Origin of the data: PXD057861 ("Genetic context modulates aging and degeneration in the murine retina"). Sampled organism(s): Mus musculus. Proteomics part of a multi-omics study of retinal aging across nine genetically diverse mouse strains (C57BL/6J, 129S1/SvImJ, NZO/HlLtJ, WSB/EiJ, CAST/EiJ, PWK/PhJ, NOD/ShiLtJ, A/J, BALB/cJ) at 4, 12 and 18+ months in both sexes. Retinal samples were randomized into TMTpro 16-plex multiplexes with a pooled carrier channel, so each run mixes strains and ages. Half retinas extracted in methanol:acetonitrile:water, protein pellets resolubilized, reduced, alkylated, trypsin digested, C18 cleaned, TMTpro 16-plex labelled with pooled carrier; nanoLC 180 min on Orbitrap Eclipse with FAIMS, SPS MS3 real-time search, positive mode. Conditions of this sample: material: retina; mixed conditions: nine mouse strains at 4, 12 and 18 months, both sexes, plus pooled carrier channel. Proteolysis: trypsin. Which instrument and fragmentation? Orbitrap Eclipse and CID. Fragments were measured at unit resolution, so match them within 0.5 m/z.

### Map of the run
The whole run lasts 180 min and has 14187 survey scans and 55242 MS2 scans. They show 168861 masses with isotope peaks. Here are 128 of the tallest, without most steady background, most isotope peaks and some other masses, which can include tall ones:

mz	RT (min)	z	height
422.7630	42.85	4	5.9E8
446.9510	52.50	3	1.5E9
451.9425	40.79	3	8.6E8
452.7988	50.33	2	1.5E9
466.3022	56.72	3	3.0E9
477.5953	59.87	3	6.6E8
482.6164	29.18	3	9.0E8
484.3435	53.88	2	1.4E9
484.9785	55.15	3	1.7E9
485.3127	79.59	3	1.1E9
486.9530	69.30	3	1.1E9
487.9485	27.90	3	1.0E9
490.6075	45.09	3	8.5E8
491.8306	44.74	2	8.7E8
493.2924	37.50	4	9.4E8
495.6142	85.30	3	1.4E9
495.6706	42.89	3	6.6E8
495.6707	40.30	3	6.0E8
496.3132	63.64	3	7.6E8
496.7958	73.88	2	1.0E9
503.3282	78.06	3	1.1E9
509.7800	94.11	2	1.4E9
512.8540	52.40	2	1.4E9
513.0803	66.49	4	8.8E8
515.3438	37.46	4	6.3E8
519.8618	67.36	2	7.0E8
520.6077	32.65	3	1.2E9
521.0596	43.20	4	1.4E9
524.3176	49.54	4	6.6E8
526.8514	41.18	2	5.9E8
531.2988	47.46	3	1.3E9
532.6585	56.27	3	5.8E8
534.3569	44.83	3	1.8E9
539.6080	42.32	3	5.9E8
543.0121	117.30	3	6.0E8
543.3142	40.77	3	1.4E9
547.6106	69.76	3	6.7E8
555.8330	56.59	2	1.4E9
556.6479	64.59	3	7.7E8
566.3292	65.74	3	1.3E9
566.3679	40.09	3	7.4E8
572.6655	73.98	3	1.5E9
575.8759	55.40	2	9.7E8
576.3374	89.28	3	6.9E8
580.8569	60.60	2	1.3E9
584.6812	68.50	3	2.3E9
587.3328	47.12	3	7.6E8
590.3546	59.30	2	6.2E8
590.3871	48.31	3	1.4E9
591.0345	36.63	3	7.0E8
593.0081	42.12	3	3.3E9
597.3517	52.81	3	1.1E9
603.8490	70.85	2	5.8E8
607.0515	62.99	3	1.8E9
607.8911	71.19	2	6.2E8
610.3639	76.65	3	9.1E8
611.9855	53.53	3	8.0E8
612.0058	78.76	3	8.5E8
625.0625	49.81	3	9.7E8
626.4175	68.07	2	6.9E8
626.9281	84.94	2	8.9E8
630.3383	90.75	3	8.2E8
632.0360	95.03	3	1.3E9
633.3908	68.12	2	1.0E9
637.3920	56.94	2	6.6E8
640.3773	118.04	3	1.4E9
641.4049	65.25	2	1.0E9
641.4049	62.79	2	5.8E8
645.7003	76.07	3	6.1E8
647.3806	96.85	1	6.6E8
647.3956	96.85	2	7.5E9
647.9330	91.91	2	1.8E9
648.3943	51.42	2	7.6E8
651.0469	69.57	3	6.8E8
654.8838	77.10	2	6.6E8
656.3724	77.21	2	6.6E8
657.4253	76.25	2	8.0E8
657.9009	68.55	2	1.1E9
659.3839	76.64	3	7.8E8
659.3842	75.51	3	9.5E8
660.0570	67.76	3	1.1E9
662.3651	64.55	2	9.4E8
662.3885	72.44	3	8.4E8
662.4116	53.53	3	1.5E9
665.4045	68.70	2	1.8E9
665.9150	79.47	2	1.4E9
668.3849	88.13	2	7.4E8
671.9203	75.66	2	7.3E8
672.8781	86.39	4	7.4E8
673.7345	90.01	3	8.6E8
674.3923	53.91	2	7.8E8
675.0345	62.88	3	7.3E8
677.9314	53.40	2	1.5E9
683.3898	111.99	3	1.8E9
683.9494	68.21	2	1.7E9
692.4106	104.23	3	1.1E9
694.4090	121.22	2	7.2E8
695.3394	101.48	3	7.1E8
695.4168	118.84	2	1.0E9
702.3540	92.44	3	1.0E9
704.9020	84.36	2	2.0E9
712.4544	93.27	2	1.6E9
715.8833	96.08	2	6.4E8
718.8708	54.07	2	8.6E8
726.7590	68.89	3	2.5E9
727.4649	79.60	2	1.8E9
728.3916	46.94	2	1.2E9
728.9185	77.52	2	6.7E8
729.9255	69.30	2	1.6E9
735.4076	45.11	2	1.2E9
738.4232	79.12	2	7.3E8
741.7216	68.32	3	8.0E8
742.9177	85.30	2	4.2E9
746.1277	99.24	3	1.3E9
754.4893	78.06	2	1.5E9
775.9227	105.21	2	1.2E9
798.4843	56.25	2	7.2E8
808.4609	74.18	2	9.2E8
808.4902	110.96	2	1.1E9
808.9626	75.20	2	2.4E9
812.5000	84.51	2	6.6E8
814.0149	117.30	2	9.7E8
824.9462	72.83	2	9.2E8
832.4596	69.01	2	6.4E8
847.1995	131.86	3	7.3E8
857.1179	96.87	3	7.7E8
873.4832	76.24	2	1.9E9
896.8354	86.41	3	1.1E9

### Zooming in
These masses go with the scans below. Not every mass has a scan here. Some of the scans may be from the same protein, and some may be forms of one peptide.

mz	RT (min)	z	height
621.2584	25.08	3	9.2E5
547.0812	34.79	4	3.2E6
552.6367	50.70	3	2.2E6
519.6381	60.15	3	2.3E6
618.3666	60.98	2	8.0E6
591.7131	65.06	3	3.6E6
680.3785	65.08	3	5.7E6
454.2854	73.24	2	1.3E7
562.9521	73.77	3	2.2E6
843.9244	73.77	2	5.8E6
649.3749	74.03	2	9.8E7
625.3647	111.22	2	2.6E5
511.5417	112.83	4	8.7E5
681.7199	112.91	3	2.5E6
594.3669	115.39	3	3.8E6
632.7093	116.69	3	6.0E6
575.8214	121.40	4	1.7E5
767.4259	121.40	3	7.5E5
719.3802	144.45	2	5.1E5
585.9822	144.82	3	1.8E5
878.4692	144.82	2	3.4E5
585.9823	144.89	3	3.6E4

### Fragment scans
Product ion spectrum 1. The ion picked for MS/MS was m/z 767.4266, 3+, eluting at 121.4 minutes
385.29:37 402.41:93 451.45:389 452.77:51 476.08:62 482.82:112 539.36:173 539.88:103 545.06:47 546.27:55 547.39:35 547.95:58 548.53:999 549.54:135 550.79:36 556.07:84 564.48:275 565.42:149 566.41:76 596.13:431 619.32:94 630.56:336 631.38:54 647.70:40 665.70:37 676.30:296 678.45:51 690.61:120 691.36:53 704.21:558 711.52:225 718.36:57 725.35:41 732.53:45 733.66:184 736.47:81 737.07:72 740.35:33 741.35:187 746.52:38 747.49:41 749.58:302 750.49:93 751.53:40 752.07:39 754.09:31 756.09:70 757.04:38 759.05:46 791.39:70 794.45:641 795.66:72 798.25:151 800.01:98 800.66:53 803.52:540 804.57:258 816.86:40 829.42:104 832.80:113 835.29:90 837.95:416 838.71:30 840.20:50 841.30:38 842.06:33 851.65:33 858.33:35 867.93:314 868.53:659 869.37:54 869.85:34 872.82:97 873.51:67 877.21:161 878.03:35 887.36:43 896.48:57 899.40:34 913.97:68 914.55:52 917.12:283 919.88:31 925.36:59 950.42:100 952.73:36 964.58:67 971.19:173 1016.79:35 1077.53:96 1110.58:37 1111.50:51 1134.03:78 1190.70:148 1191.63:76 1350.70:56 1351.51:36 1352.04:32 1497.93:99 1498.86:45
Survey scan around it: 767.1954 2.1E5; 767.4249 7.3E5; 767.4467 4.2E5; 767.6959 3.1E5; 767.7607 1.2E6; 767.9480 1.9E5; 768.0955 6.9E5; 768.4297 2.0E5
Peak assignments: y5(2+) 402.41, y1 451.45, b6(2+) 482.82, b7(2+) 539.36, y2 548.53, y2 isotope 549.54, y7(2+) 556.07, b8(2+) 596.13, y3 619.32, b9(2+) 676.30, b10(2+) 749.58, b11(2+) 798.25, y5 803.52, y5 isotope 804.57, b5 851.65, b13-18(2+) 867.93, b13(2+) 877.21, y6 950.42, b6 964.58, b7 1077.53, y7 1110.58, b8 1190.70, b8 isotope 1191.63, b9 1350.70, b9 isotope 1351.51, b10 1497.93, b10 isotope 1498.86
Best match: (tmtpro)-DNMSVILIC(cam)FPSAPK(tmtpro)
How sure: 99%
Source protein: Protein phosphatase 1A (Ppm1a, P49443)

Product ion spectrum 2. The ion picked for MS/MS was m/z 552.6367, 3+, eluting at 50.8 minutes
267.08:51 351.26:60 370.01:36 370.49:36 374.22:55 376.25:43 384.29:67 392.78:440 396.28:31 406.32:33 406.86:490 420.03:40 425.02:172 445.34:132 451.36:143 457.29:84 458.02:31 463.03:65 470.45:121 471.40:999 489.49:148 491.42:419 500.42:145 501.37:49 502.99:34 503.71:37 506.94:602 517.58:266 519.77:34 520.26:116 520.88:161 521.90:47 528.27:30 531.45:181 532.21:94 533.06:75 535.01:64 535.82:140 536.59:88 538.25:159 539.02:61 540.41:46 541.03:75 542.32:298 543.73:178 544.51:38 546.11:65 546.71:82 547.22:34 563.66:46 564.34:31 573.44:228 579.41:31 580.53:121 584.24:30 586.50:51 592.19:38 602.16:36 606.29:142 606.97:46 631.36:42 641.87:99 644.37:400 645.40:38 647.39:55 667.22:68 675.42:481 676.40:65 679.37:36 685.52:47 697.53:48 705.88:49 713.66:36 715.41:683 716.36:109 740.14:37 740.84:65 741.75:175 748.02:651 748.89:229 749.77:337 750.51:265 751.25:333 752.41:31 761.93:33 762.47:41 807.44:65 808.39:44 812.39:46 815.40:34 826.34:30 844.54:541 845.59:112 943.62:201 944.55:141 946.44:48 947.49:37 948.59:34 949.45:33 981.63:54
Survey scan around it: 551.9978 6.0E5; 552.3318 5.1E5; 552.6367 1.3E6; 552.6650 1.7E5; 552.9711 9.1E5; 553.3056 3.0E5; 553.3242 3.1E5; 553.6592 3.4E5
Peak assignments: y3 374.22, b1 376.25, b4(2+) 406.86, y4 445.34, b5(2+) or b2-18 471.40, b2 489.49, y9(2+) 491.42, b6(2+) 506.94, b7(2+) 542.32, precursor-18(3+) 546.71, y5 573.44, b8(2+) 606.29, b9(2+) 641.87, y6 644.37, y6 isotope 645.40, b3 675.42, b3 isotope 676.40, y7 715.41, y7 isotope 716.36, b11(2+) 741.75, y8 844.54, y8 isotope 845.59, y9 981.63
Best match: (tmtpro)-ALWHEAAQAQAR
How sure: 99%
Source protein: Gag protein (gag, Q7TQ39)

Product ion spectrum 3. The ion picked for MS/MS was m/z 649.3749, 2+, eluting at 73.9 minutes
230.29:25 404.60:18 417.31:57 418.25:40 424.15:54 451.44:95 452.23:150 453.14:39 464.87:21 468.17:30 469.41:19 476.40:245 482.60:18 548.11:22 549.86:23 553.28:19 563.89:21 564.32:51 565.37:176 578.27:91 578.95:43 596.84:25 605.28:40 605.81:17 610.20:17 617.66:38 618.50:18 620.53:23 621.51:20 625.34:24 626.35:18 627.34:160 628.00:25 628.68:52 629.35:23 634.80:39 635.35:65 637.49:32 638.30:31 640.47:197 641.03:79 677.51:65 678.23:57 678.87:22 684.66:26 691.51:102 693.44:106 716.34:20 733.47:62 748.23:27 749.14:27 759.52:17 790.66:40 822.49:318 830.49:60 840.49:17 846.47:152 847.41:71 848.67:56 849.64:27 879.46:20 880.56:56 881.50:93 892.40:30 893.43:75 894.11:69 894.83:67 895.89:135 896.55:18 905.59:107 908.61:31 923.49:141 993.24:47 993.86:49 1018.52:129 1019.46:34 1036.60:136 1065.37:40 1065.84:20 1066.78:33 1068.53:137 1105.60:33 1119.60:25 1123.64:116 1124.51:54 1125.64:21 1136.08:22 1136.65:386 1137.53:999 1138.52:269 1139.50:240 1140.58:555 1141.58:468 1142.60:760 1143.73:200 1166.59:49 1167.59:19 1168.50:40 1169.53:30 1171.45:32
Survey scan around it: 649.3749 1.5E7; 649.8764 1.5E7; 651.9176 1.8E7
Peak assignments: b1 452.23, b1 isotope 453.14, y4 476.40, b2 565.37, y5 605.28, precursor-18(2+) 640.47, b3 693.44, y6 733.47, b4 822.49, y7 846.47, y7 isotope 847.41, b5-18 905.59, b5 923.49, b6-18 1018.52, b6-18 isotope 1019.46, b6 1036.60, b7-18 1105.60, b7 1123.64, b7 isotope 1124.51
Best match: (tmtpro)-FLQETISR
How sure: 99%
Source protein: Photoreceptor-specific nuclear receptor (Nr2e3, Q9QXZ7)

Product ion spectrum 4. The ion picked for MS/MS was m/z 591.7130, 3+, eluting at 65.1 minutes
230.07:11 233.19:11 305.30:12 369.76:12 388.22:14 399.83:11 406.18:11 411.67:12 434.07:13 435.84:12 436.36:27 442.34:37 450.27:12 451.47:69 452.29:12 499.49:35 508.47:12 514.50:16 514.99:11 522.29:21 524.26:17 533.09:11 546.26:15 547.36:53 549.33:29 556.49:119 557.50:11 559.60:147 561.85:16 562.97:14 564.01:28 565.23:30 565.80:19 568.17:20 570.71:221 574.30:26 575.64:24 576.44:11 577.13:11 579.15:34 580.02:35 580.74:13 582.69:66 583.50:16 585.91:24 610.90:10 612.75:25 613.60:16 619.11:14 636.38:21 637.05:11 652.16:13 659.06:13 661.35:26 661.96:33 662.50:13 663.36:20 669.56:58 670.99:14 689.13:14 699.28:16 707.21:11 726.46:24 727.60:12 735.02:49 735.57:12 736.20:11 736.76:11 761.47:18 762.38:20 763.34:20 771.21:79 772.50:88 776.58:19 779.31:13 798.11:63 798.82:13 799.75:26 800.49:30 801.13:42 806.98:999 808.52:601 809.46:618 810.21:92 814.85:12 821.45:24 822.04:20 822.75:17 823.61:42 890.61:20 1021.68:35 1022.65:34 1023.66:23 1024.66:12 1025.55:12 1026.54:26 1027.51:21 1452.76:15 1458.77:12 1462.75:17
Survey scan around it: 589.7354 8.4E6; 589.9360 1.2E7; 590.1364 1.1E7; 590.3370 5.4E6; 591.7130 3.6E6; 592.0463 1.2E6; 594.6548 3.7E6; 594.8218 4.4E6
Peak assignments: b1 436.36, y2(2+) 442.34, y1 451.47, y1 isotope 452.29, y3(2+) 499.49, b2 549.33, precursor-18(3+) 585.91, y5(2+) 612.75, b6(2+) 661.96, b3 663.36, y6(2+) 669.56
Best match: (tmtpro)-MLNINK(tmtpro)K(tmtpro)
How sure: 90%
Source protein: Nucleolar transcription factor 1 (Ubtf, P25976)

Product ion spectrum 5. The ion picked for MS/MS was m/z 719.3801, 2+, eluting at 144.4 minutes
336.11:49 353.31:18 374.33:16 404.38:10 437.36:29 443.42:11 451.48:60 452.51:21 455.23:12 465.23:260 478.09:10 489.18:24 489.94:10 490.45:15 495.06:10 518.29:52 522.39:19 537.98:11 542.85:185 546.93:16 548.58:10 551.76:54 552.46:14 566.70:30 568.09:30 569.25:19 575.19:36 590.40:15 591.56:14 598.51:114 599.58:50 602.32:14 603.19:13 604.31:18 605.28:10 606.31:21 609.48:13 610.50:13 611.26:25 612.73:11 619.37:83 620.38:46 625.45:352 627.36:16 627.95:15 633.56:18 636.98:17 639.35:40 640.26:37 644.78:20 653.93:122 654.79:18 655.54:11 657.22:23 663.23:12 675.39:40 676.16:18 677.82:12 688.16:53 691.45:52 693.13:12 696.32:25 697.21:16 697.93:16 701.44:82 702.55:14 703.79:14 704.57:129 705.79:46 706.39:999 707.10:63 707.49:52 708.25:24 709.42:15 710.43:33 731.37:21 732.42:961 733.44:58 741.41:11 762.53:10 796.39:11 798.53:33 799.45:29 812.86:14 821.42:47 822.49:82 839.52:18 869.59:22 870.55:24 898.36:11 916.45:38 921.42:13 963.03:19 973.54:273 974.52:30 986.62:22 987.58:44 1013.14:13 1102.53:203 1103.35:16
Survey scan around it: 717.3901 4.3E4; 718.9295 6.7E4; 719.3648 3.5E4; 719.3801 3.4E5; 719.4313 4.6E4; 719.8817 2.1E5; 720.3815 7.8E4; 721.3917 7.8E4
Peak assignments: y3 336.11, a1 437.36, b1 465.23, b3 619.37, a4 704.57, y6 706.39, precursor-18(2+) 710.43, b4 732.42, b4 isotope 733.44, b6 916.45, y9 973.54, y9 isotope 974.52, b7 1102.53, b7 isotope 1103.35
Best match: (tmtpro)-C(cam)PGIPSWFGL
How sure: 99%
Source protein: Large ribosomal subunit protein uL23m (Mrpl23, O35972)

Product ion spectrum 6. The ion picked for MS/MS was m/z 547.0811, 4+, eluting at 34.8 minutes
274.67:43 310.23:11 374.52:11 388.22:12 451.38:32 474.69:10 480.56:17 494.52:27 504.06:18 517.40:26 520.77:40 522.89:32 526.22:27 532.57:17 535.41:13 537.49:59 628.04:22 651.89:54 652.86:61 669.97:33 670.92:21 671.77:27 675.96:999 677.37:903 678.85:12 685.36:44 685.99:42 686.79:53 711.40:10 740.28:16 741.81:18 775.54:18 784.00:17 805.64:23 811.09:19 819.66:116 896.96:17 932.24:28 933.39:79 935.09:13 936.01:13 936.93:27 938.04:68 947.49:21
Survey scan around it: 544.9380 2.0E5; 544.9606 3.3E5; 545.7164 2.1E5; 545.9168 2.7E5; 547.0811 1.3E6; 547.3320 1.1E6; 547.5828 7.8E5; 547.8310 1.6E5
Peak assignments: y2(2+) 274.67, y1 451.38, b11(2+) 819.66, b4-18 947.49
Best match: (tmtpro)-GK(tmtpro)GNRPGYAGAPK(tmtpro)
How sure: 90%
Source protein: Lupus La protein homolog (Ssb, P32067)

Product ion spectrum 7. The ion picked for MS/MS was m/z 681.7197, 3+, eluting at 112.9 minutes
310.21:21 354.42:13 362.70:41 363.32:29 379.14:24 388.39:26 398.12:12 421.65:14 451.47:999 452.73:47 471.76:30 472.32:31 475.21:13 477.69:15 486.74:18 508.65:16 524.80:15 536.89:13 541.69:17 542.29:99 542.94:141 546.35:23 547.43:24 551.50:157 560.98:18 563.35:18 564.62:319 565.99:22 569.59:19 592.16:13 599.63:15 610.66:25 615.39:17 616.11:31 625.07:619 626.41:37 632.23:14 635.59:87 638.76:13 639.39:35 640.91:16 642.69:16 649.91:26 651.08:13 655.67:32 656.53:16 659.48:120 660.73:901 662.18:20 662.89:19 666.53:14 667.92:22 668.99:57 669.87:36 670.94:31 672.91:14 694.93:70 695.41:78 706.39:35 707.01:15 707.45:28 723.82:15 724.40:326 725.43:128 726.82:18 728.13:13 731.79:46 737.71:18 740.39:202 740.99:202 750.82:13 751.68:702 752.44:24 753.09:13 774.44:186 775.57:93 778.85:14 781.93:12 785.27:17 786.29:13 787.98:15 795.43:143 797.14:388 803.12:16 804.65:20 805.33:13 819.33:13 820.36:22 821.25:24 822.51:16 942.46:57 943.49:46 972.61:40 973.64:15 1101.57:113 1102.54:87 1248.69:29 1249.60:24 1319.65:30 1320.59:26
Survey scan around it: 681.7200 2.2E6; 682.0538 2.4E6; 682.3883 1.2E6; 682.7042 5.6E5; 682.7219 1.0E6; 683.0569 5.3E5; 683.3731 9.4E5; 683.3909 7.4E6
Peak assignments: y3(2+) 362.70, y1 451.47, y5(2+) 471.76, b3-18 or b8-18(2+) 542.29, y2-18 546.35, y2-17 547.43, b8(2+) 551.50, y2 564.62, b9(2+) 625.07, y8-18(2+) 626.41, y8(2+) 635.59, b4 659.48, b10(2+) 660.73, y3-18 706.39, y3 724.40, y3 isotope 725.43, b11(2+) 740.39, b5 774.44, b5 isotope 775.57, y4 795.43, b12(2+) 797.14, y5 942.46, b7 972.61, b7 isotope 973.64, b8 1101.57, b8 isotope 1102.54, b9 1248.69, b9 isotope 1249.60, b10 1319.65, b10 isotope 1320.59
Best match: (tmtpro)-ALAVDPTEFAC(cam)LK(tmtpro)
How sure: 99%
Source protein: Photoreceptor-specific nuclear receptor (Nr2e3, Q9QXZ7)

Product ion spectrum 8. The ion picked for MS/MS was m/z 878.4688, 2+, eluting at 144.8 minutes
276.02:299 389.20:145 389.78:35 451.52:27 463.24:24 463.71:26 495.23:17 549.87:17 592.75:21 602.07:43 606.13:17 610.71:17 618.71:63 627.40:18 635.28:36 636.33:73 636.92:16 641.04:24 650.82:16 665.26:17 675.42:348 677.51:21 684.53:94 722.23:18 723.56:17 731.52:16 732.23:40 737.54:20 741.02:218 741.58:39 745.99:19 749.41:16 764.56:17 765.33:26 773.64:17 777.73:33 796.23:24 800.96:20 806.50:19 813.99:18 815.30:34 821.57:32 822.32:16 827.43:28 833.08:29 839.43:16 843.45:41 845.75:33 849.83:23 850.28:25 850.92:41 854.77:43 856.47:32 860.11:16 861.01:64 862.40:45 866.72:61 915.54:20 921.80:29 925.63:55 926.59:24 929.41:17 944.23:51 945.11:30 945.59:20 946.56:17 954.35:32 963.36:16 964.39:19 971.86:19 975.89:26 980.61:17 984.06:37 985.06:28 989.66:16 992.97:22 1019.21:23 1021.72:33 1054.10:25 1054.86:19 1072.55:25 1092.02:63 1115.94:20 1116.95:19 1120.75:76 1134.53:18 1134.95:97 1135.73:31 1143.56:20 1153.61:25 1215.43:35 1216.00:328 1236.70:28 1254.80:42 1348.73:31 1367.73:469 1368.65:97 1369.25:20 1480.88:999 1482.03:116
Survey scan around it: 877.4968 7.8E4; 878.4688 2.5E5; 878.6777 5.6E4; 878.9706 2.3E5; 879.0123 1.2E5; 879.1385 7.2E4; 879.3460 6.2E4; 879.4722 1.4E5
Peak assignments: y2 276.02, y3 389.20, b3 636.33, b5 862.40, b8 1153.61, b9-18 1236.70, b9 1254.80, b10 1367.73, b10 isotope 1368.65, b11 1480.88, b11 isotope 1482.03
Best match: (tmtpro)-AFLPESGFTILPC(cam)
How sure: 99%
Source protein: Histone-lysine N-methyltransferase KMT5C (Kmt5c, Q6Q783)

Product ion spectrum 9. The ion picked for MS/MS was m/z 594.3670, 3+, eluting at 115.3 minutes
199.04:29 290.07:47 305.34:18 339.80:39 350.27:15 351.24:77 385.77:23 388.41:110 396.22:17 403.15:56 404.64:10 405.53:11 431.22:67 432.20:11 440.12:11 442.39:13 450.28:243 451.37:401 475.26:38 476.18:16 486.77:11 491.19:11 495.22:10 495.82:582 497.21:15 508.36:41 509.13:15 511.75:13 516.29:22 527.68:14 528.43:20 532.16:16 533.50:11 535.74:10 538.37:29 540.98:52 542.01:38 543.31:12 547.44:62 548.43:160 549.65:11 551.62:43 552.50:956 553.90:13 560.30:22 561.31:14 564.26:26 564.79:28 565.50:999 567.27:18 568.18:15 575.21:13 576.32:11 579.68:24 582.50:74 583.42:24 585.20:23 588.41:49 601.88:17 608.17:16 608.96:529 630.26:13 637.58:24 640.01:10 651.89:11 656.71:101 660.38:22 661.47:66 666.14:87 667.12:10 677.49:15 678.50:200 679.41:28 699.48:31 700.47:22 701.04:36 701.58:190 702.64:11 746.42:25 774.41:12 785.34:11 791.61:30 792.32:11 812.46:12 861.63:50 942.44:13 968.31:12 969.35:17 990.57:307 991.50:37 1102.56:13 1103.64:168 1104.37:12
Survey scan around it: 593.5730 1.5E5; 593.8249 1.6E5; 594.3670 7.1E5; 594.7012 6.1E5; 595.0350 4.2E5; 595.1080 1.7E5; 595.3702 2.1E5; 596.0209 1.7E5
Peak assignments: y3(2+) 339.80, b5(2+) 431.22, y1 451.37, b2 475.26, b2 isotope 476.18, b6(2+) 495.82, y6(2+) 540.98, y2-18 547.44, y2-17 548.43, b7(2+) 552.50, y2 565.50, b8(2+) 608.96, y3-17 661.47, b9(2+) 666.14, y3 678.50, y3 isotope 679.41, b4 701.58, b4 isotope 702.64, y4 791.61, b5 861.63, b6 990.57, b6 isotope 991.50, b7 1103.64
Best match: (tmtpro)-GIILC(cam)ELINK(tmtpro)
How sure: 99%
Source protein: Calponin-3 (Cnn3, Q9DAW9)

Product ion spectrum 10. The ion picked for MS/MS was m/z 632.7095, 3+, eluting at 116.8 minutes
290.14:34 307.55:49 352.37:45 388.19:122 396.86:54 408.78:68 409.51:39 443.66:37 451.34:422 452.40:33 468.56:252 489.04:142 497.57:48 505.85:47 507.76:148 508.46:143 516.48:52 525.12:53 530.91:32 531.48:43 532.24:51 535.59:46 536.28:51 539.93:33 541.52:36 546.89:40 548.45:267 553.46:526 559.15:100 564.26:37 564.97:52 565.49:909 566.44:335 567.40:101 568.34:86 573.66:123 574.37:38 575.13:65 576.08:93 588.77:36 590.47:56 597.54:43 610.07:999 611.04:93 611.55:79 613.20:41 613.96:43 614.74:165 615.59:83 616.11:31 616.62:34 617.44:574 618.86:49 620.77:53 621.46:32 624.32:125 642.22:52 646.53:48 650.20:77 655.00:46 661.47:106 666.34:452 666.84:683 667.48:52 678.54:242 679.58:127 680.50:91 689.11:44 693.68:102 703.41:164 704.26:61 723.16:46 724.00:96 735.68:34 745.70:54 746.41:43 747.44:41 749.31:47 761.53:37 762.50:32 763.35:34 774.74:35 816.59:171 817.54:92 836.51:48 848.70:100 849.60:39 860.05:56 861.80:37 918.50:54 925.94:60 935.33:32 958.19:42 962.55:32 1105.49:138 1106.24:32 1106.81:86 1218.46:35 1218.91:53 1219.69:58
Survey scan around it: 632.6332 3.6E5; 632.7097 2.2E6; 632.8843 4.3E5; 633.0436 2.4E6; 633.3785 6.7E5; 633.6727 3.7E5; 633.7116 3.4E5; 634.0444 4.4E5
Against scan 9, this peptide measures about 115.03 Da heavier. Recurring here: scan 9's y1, y2 and y3. Shifted by that mass, divided by the ion's charge: scan 9's b2 to 590.47 (b3 here), b4 to 816.59 (b5 here), b5(2+) to 489.04 (b6(2+) here), b6 to 1105.49 (b7 here), b6(2+) to 553.46 (b7(2+) here).
Peak assignments: y1 451.34, y1 isotope 452.40, b6(2+) 489.04, y2-17 548.45, b7(2+) 553.46, y2 565.49, y2 isotope 566.44, b3 590.47, y7(2+) 597.54, b8(2+) 610.07, y3-17 661.47, b9(2+) 666.84, y3 678.54, y3 isotope 679.58, b4 703.41, b4 isotope 704.26, b5 816.59, b5 isotope 817.54, b7 1105.49
Best match: (tmtpro)-DGIILC(cam)ELINK(tmtpro)
How sure: 99%
Source protein: Calponin-3 (Cnn3, Q9DAW9)

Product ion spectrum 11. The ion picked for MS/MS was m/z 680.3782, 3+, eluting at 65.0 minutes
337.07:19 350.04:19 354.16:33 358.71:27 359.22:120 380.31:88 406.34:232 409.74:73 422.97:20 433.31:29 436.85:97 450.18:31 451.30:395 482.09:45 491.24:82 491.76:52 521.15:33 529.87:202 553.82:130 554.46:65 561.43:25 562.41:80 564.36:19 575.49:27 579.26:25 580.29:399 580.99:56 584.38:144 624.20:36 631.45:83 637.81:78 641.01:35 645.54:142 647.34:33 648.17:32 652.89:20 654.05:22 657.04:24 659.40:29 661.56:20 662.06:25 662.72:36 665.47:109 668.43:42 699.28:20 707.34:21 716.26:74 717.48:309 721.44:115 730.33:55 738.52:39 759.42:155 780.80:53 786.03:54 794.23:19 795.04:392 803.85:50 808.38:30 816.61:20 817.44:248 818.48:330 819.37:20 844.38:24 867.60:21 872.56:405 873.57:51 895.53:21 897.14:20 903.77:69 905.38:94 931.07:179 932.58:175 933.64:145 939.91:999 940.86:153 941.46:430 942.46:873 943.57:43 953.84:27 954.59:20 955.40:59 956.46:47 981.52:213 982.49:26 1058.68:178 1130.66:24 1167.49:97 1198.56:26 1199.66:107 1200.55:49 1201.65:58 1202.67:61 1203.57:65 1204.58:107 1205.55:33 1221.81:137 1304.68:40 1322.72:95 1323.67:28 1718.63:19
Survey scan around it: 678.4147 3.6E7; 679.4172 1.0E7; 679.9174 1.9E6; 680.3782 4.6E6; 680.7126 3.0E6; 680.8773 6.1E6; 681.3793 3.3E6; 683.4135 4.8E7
Peak assignments: y3(2+) 359.22, b4(2+) 380.31, b1 406.34, y4(2+) 409.74, y1-18 433.31, b5(2+) 436.85, y1 451.30, y5(2+) 491.24, b6(2+) 529.87, y2-18 562.41, y2 580.29, y6(2+) 584.38, b3 631.45, y7(2+) 641.01, b8-18(2+) 652.89, b8(2+) 662.06, y3 717.48, b9-18(2+) 721.44, b9(2+) 730.33, b4 759.42, b10(2+) 795.04, y10(2+) 817.44, y4 818.48, y4 isotope 819.37, b5 872.56, b5 isotope 873.57, y5 981.52, y5 isotope 982.49, b6 1058.68, y6 1167.49, b7 1221.81, b8-18 1304.68, b8 1322.72, b8 isotope 1323.67
Best match: (tmtpro)-TPQQLWYTHEK(tmtpro)
How sure: 99%
Source protein: Nucleolar transcription factor 1 (Ubtf, P25976)

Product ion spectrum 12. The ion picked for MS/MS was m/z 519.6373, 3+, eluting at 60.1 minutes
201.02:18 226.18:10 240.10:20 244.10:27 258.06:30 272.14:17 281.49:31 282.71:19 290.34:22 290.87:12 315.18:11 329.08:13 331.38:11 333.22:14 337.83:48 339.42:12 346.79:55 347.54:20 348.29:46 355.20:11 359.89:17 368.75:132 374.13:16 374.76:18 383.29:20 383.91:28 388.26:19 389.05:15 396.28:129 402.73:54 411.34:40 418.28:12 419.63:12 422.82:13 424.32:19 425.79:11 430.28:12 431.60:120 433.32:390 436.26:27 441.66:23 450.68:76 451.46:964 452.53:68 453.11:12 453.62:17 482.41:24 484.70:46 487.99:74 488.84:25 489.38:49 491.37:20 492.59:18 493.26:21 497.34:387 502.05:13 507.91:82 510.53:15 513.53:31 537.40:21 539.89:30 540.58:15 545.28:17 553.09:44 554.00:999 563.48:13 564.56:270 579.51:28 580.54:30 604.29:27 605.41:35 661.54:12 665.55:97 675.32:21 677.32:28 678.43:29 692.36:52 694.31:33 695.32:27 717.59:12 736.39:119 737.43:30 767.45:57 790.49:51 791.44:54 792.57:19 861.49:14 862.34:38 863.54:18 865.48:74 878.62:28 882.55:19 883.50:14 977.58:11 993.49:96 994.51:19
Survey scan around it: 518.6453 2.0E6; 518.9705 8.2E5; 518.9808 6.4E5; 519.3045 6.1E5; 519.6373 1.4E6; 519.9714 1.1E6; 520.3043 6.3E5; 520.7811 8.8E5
Peak assignments: y4(2+) 396.28, y5(2+) 431.60, b5(2+) or y1-18 433.32, y1 451.46, y1 isotope 452.53, b7(2+) 554.00, b3-18 677.32, y3 692.36, y4 791.44, y4 isotope 792.57, b5 865.48
Best match: (tmtpro)-ETC(cam)AVLQK(tmtpro)
How sure: 40%
Competing matches: (tmtpro)-ETC(cam)AVQLK(tmtpro) (prob. 30%)
The order of two neighbouring residues is in doubt.
Source protein: Ligand-dependent nuclear receptor corepressor-like protein (Lcorl, Q3U285), if the peptide is right

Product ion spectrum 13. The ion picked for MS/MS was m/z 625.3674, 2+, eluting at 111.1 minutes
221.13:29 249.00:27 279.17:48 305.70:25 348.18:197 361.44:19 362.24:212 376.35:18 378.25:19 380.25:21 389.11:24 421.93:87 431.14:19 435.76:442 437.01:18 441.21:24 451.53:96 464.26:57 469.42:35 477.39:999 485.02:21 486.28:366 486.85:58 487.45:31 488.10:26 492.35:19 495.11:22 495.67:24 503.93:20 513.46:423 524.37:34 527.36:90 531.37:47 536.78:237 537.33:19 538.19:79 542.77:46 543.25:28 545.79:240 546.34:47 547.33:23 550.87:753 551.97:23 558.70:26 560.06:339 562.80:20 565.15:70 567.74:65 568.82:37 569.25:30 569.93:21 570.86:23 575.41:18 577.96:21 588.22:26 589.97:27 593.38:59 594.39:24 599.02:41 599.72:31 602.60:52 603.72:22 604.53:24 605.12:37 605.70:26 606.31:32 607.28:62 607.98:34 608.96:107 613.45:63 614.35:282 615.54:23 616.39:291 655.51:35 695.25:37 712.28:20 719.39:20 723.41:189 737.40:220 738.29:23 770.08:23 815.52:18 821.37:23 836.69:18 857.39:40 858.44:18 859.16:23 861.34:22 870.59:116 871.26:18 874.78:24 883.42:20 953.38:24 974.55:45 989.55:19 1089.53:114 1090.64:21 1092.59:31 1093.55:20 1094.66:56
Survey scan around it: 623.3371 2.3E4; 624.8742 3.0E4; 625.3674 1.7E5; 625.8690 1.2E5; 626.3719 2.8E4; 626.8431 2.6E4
Peak assignments: y2 279.17, a1 348.18, y3-18 or b4(2+) 362.24, y3 380.25, b5(2+) 435.76, b6(2+) 486.28, b2 513.46, y4 527.36, b7(2+) 560.06, precursor-18(2+) 616.39, y6-18 719.39, b4 723.41, y6 737.40, y6 isotope 738.29, b5 870.59
Best match: (tmtpro)-AHPLFTFL
How sure: 98%
Source protein: Glutathione peroxidase 1 (Gpx1, P11352)

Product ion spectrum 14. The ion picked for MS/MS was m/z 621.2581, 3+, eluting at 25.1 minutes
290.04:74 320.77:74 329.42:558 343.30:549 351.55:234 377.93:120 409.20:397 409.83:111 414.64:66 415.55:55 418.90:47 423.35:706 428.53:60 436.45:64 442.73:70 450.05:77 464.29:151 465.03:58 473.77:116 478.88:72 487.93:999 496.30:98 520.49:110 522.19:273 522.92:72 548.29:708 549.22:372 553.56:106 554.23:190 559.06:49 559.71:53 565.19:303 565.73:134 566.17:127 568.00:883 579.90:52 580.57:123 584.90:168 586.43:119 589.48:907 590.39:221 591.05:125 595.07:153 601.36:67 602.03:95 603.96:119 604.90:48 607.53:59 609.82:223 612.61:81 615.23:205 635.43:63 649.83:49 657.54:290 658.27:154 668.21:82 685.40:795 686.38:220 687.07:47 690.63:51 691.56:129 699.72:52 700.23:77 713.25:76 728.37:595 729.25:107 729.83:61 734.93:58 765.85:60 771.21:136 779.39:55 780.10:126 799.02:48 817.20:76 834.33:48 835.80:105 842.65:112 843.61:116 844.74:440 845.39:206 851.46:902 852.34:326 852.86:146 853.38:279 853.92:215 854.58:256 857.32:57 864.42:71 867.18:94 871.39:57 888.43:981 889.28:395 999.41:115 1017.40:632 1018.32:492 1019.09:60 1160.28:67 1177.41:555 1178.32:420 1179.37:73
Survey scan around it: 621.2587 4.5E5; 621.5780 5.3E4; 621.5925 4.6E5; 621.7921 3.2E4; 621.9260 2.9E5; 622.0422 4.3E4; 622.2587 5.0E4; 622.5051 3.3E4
Peak assignments: b3(2+) 343.30, b4(2+) 423.35, y3 464.29, b5(2+) 487.93, b2 548.29, y4 565.19, b6(2+) 568.00, y8(2+) 589.48, precursor-18(3+) 615.23, b3 685.40, b3 isotope 686.38, b8(2+) 699.72, y5 728.37, y5 isotope 729.25, b9(2+) 780.10, b10(2+) 844.74, b4 845.39, y6 888.43, y6 isotope 889.28, y7-18 999.41, y7 1017.40, y7 isotope 1018.32, y8 1177.41, y8 isotope 1178.32
Best match: (tmtpro)-NEHC(cam)EC(cam)YTC(cam)ER
How sure: 99%
Source protein: Histone-lysine N-methyltransferase KMT5C (Kmt5c, Q6Q783)

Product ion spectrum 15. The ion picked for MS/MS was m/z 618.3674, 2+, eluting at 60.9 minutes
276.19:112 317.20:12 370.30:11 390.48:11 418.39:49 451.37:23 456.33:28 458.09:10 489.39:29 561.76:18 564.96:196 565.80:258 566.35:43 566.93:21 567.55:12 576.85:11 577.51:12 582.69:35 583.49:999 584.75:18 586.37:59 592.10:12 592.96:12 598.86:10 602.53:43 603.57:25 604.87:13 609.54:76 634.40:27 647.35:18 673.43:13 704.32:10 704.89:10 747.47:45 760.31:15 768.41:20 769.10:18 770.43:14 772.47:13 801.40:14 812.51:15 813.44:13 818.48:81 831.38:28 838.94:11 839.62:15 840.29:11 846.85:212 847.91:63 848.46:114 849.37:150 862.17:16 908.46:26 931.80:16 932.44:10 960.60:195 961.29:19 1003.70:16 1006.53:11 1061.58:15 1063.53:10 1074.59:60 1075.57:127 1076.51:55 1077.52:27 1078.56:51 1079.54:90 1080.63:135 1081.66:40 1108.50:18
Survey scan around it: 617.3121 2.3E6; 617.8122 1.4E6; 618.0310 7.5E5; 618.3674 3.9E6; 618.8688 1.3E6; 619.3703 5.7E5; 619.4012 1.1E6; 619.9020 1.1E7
Peak assignments: y2 276.19, b1 418.39, b2 489.39, b3 602.53, precursor-18(2+) 609.54, y6 634.40, y7 747.47, y8 818.48, b7 960.60
Best match: (tmtpro)-LALASAETR
How sure: 99%
Source protein: Photoreceptor-specific nuclear receptor (Nr2e3, Q9QXZ7)

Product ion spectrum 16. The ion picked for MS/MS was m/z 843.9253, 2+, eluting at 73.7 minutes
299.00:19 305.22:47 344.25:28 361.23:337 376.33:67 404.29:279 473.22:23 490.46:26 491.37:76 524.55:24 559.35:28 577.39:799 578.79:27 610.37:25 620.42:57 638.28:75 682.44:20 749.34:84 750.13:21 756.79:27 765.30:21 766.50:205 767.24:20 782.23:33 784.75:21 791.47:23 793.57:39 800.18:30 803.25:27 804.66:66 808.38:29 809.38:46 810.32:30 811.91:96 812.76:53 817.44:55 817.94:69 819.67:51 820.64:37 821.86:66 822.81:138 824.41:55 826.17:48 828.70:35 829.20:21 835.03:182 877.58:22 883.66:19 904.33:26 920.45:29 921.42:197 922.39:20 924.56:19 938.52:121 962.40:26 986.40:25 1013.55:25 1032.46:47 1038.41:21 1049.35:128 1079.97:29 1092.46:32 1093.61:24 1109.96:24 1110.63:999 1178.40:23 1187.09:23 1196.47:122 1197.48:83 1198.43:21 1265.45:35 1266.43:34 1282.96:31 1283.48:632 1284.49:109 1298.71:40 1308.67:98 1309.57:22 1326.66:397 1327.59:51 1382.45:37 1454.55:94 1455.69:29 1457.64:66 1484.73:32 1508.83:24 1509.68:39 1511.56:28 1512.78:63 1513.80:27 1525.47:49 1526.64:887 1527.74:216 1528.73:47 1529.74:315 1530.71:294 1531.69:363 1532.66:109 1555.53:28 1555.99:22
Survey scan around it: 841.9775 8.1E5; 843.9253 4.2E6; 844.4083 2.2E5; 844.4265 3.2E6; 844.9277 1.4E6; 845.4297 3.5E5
Peak assignments: y2-17 344.25, y2 361.23, a1 376.33, b1 404.29, b2 491.37, y4-18 559.35, y4 577.39, a3 610.37, b3-18 620.42, y6 749.34, b4 766.50, precursor-18(2+) 835.03, b6-18 920.45, y8 921.42, y8 isotope 922.39, b6 938.52, y9-17 1032.46, y9 1049.35, b8 1110.63, y10 1196.47, y10 isotope 1197.48, y11 1283.48, y11 isotope 1284.49, b10-18 1308.67, b10 1326.66, b10 isotope 1327.59, a11 1484.73, b11 1512.78, b11 isotope 1513.80
Best match: (tmtpro)-VSFQATGDSEWR
How sure: 99%
Source protein: Complement component 1 Q subcomponent-binding protein, mitochondrial (C1qbp, O35658)

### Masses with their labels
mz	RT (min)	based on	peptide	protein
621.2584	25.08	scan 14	(tmtpro)-NEHC(cam)EC(cam)YTC(cam)ER	Kmt5c
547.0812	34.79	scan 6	(tmtpro)-GK(tmtpro)GNRPGYAGAPK(tmtpro)	Ssb
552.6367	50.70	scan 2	(tmtpro)-ALWHEAAQAQAR	gag
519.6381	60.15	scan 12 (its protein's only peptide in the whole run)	(tmtpro)-ETC(cam)AVLQK(tmtpro) (only a guess)	Lcorl, if the peptide is right (rests on one peptide)
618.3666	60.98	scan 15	(tmtpro)-LALASAETR	Nr2e3
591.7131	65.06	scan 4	(tmtpro)-MLNINK(tmtpro)K(tmtpro)	Ubtf
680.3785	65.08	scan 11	(tmtpro)-TPQQLWYTHEK(tmtpro)	Ubtf
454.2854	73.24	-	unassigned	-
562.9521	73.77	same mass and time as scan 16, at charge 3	(tmtpro)-VSFQATGDSEWR	C1qbp
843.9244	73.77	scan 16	(tmtpro)-VSFQATGDSEWR	C1qbp
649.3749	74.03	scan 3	(tmtpro)-FLQETISR	Nr2e3
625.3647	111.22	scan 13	(tmtpro)-AHPLFTFL	Gpx1
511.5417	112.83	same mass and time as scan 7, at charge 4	(tmtpro)-ALAVDPTEFAC(cam)LK(tmtpro)	Nr2e3
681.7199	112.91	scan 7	(tmtpro)-ALAVDPTEFAC(cam)LK(tmtpro)	Nr2e3
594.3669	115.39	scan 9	(tmtpro)-GIILC(cam)ELINK(tmtpro)	Cnn3
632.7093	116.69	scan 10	(tmtpro)-DGIILC(cam)ELINK(tmtpro)	Cnn3
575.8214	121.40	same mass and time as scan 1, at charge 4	(tmtpro)-DNMSVILIC(cam)FPSAPK(tmtpro)	Ppm1a
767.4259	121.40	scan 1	(tmtpro)-DNMSVILIC(cam)FPSAPK(tmtpro)	Ppm1a
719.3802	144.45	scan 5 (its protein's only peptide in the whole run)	(tmtpro)-C(cam)PGIPSWFGL	Mrpl23 (rests on one peptide)
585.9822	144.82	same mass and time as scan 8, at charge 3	(tmtpro)-AFLPESGFTILPC(cam)	Kmt5c
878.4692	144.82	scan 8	(tmtpro)-AFLPESGFTILPC(cam)	Kmt5c
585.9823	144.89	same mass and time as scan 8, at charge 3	(tmtpro)-AFLPESGFTILPC(cam)	Kmt5c

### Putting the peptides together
- Scans 3, 7 and 15: 3 peptides of Photoreceptor-specific nuclear receptor (Nr2e3, Q9QXZ7). These scans cover residues 278-294 and 297-309 of its 395 residues.
- Scans 4 and 11: 2 peptides of Nucleolar transcription factor 1 (Ubtf, P25976). These scans cover residues 201-211 and 379-385 of its 765 residues.
- Scans 8 and 14: 2 peptides of Histone-lysine N-methyltransferase KMT5C (Kmt5c, Q6Q783). These scans cover residues 99-111 and 226-236 of its 468 residues.
- Scans 9 and 10: 2 peptides of Calponin-3 (Cnn3, Q9DAW9). These scans cover residues 54-64 of its 330 residues.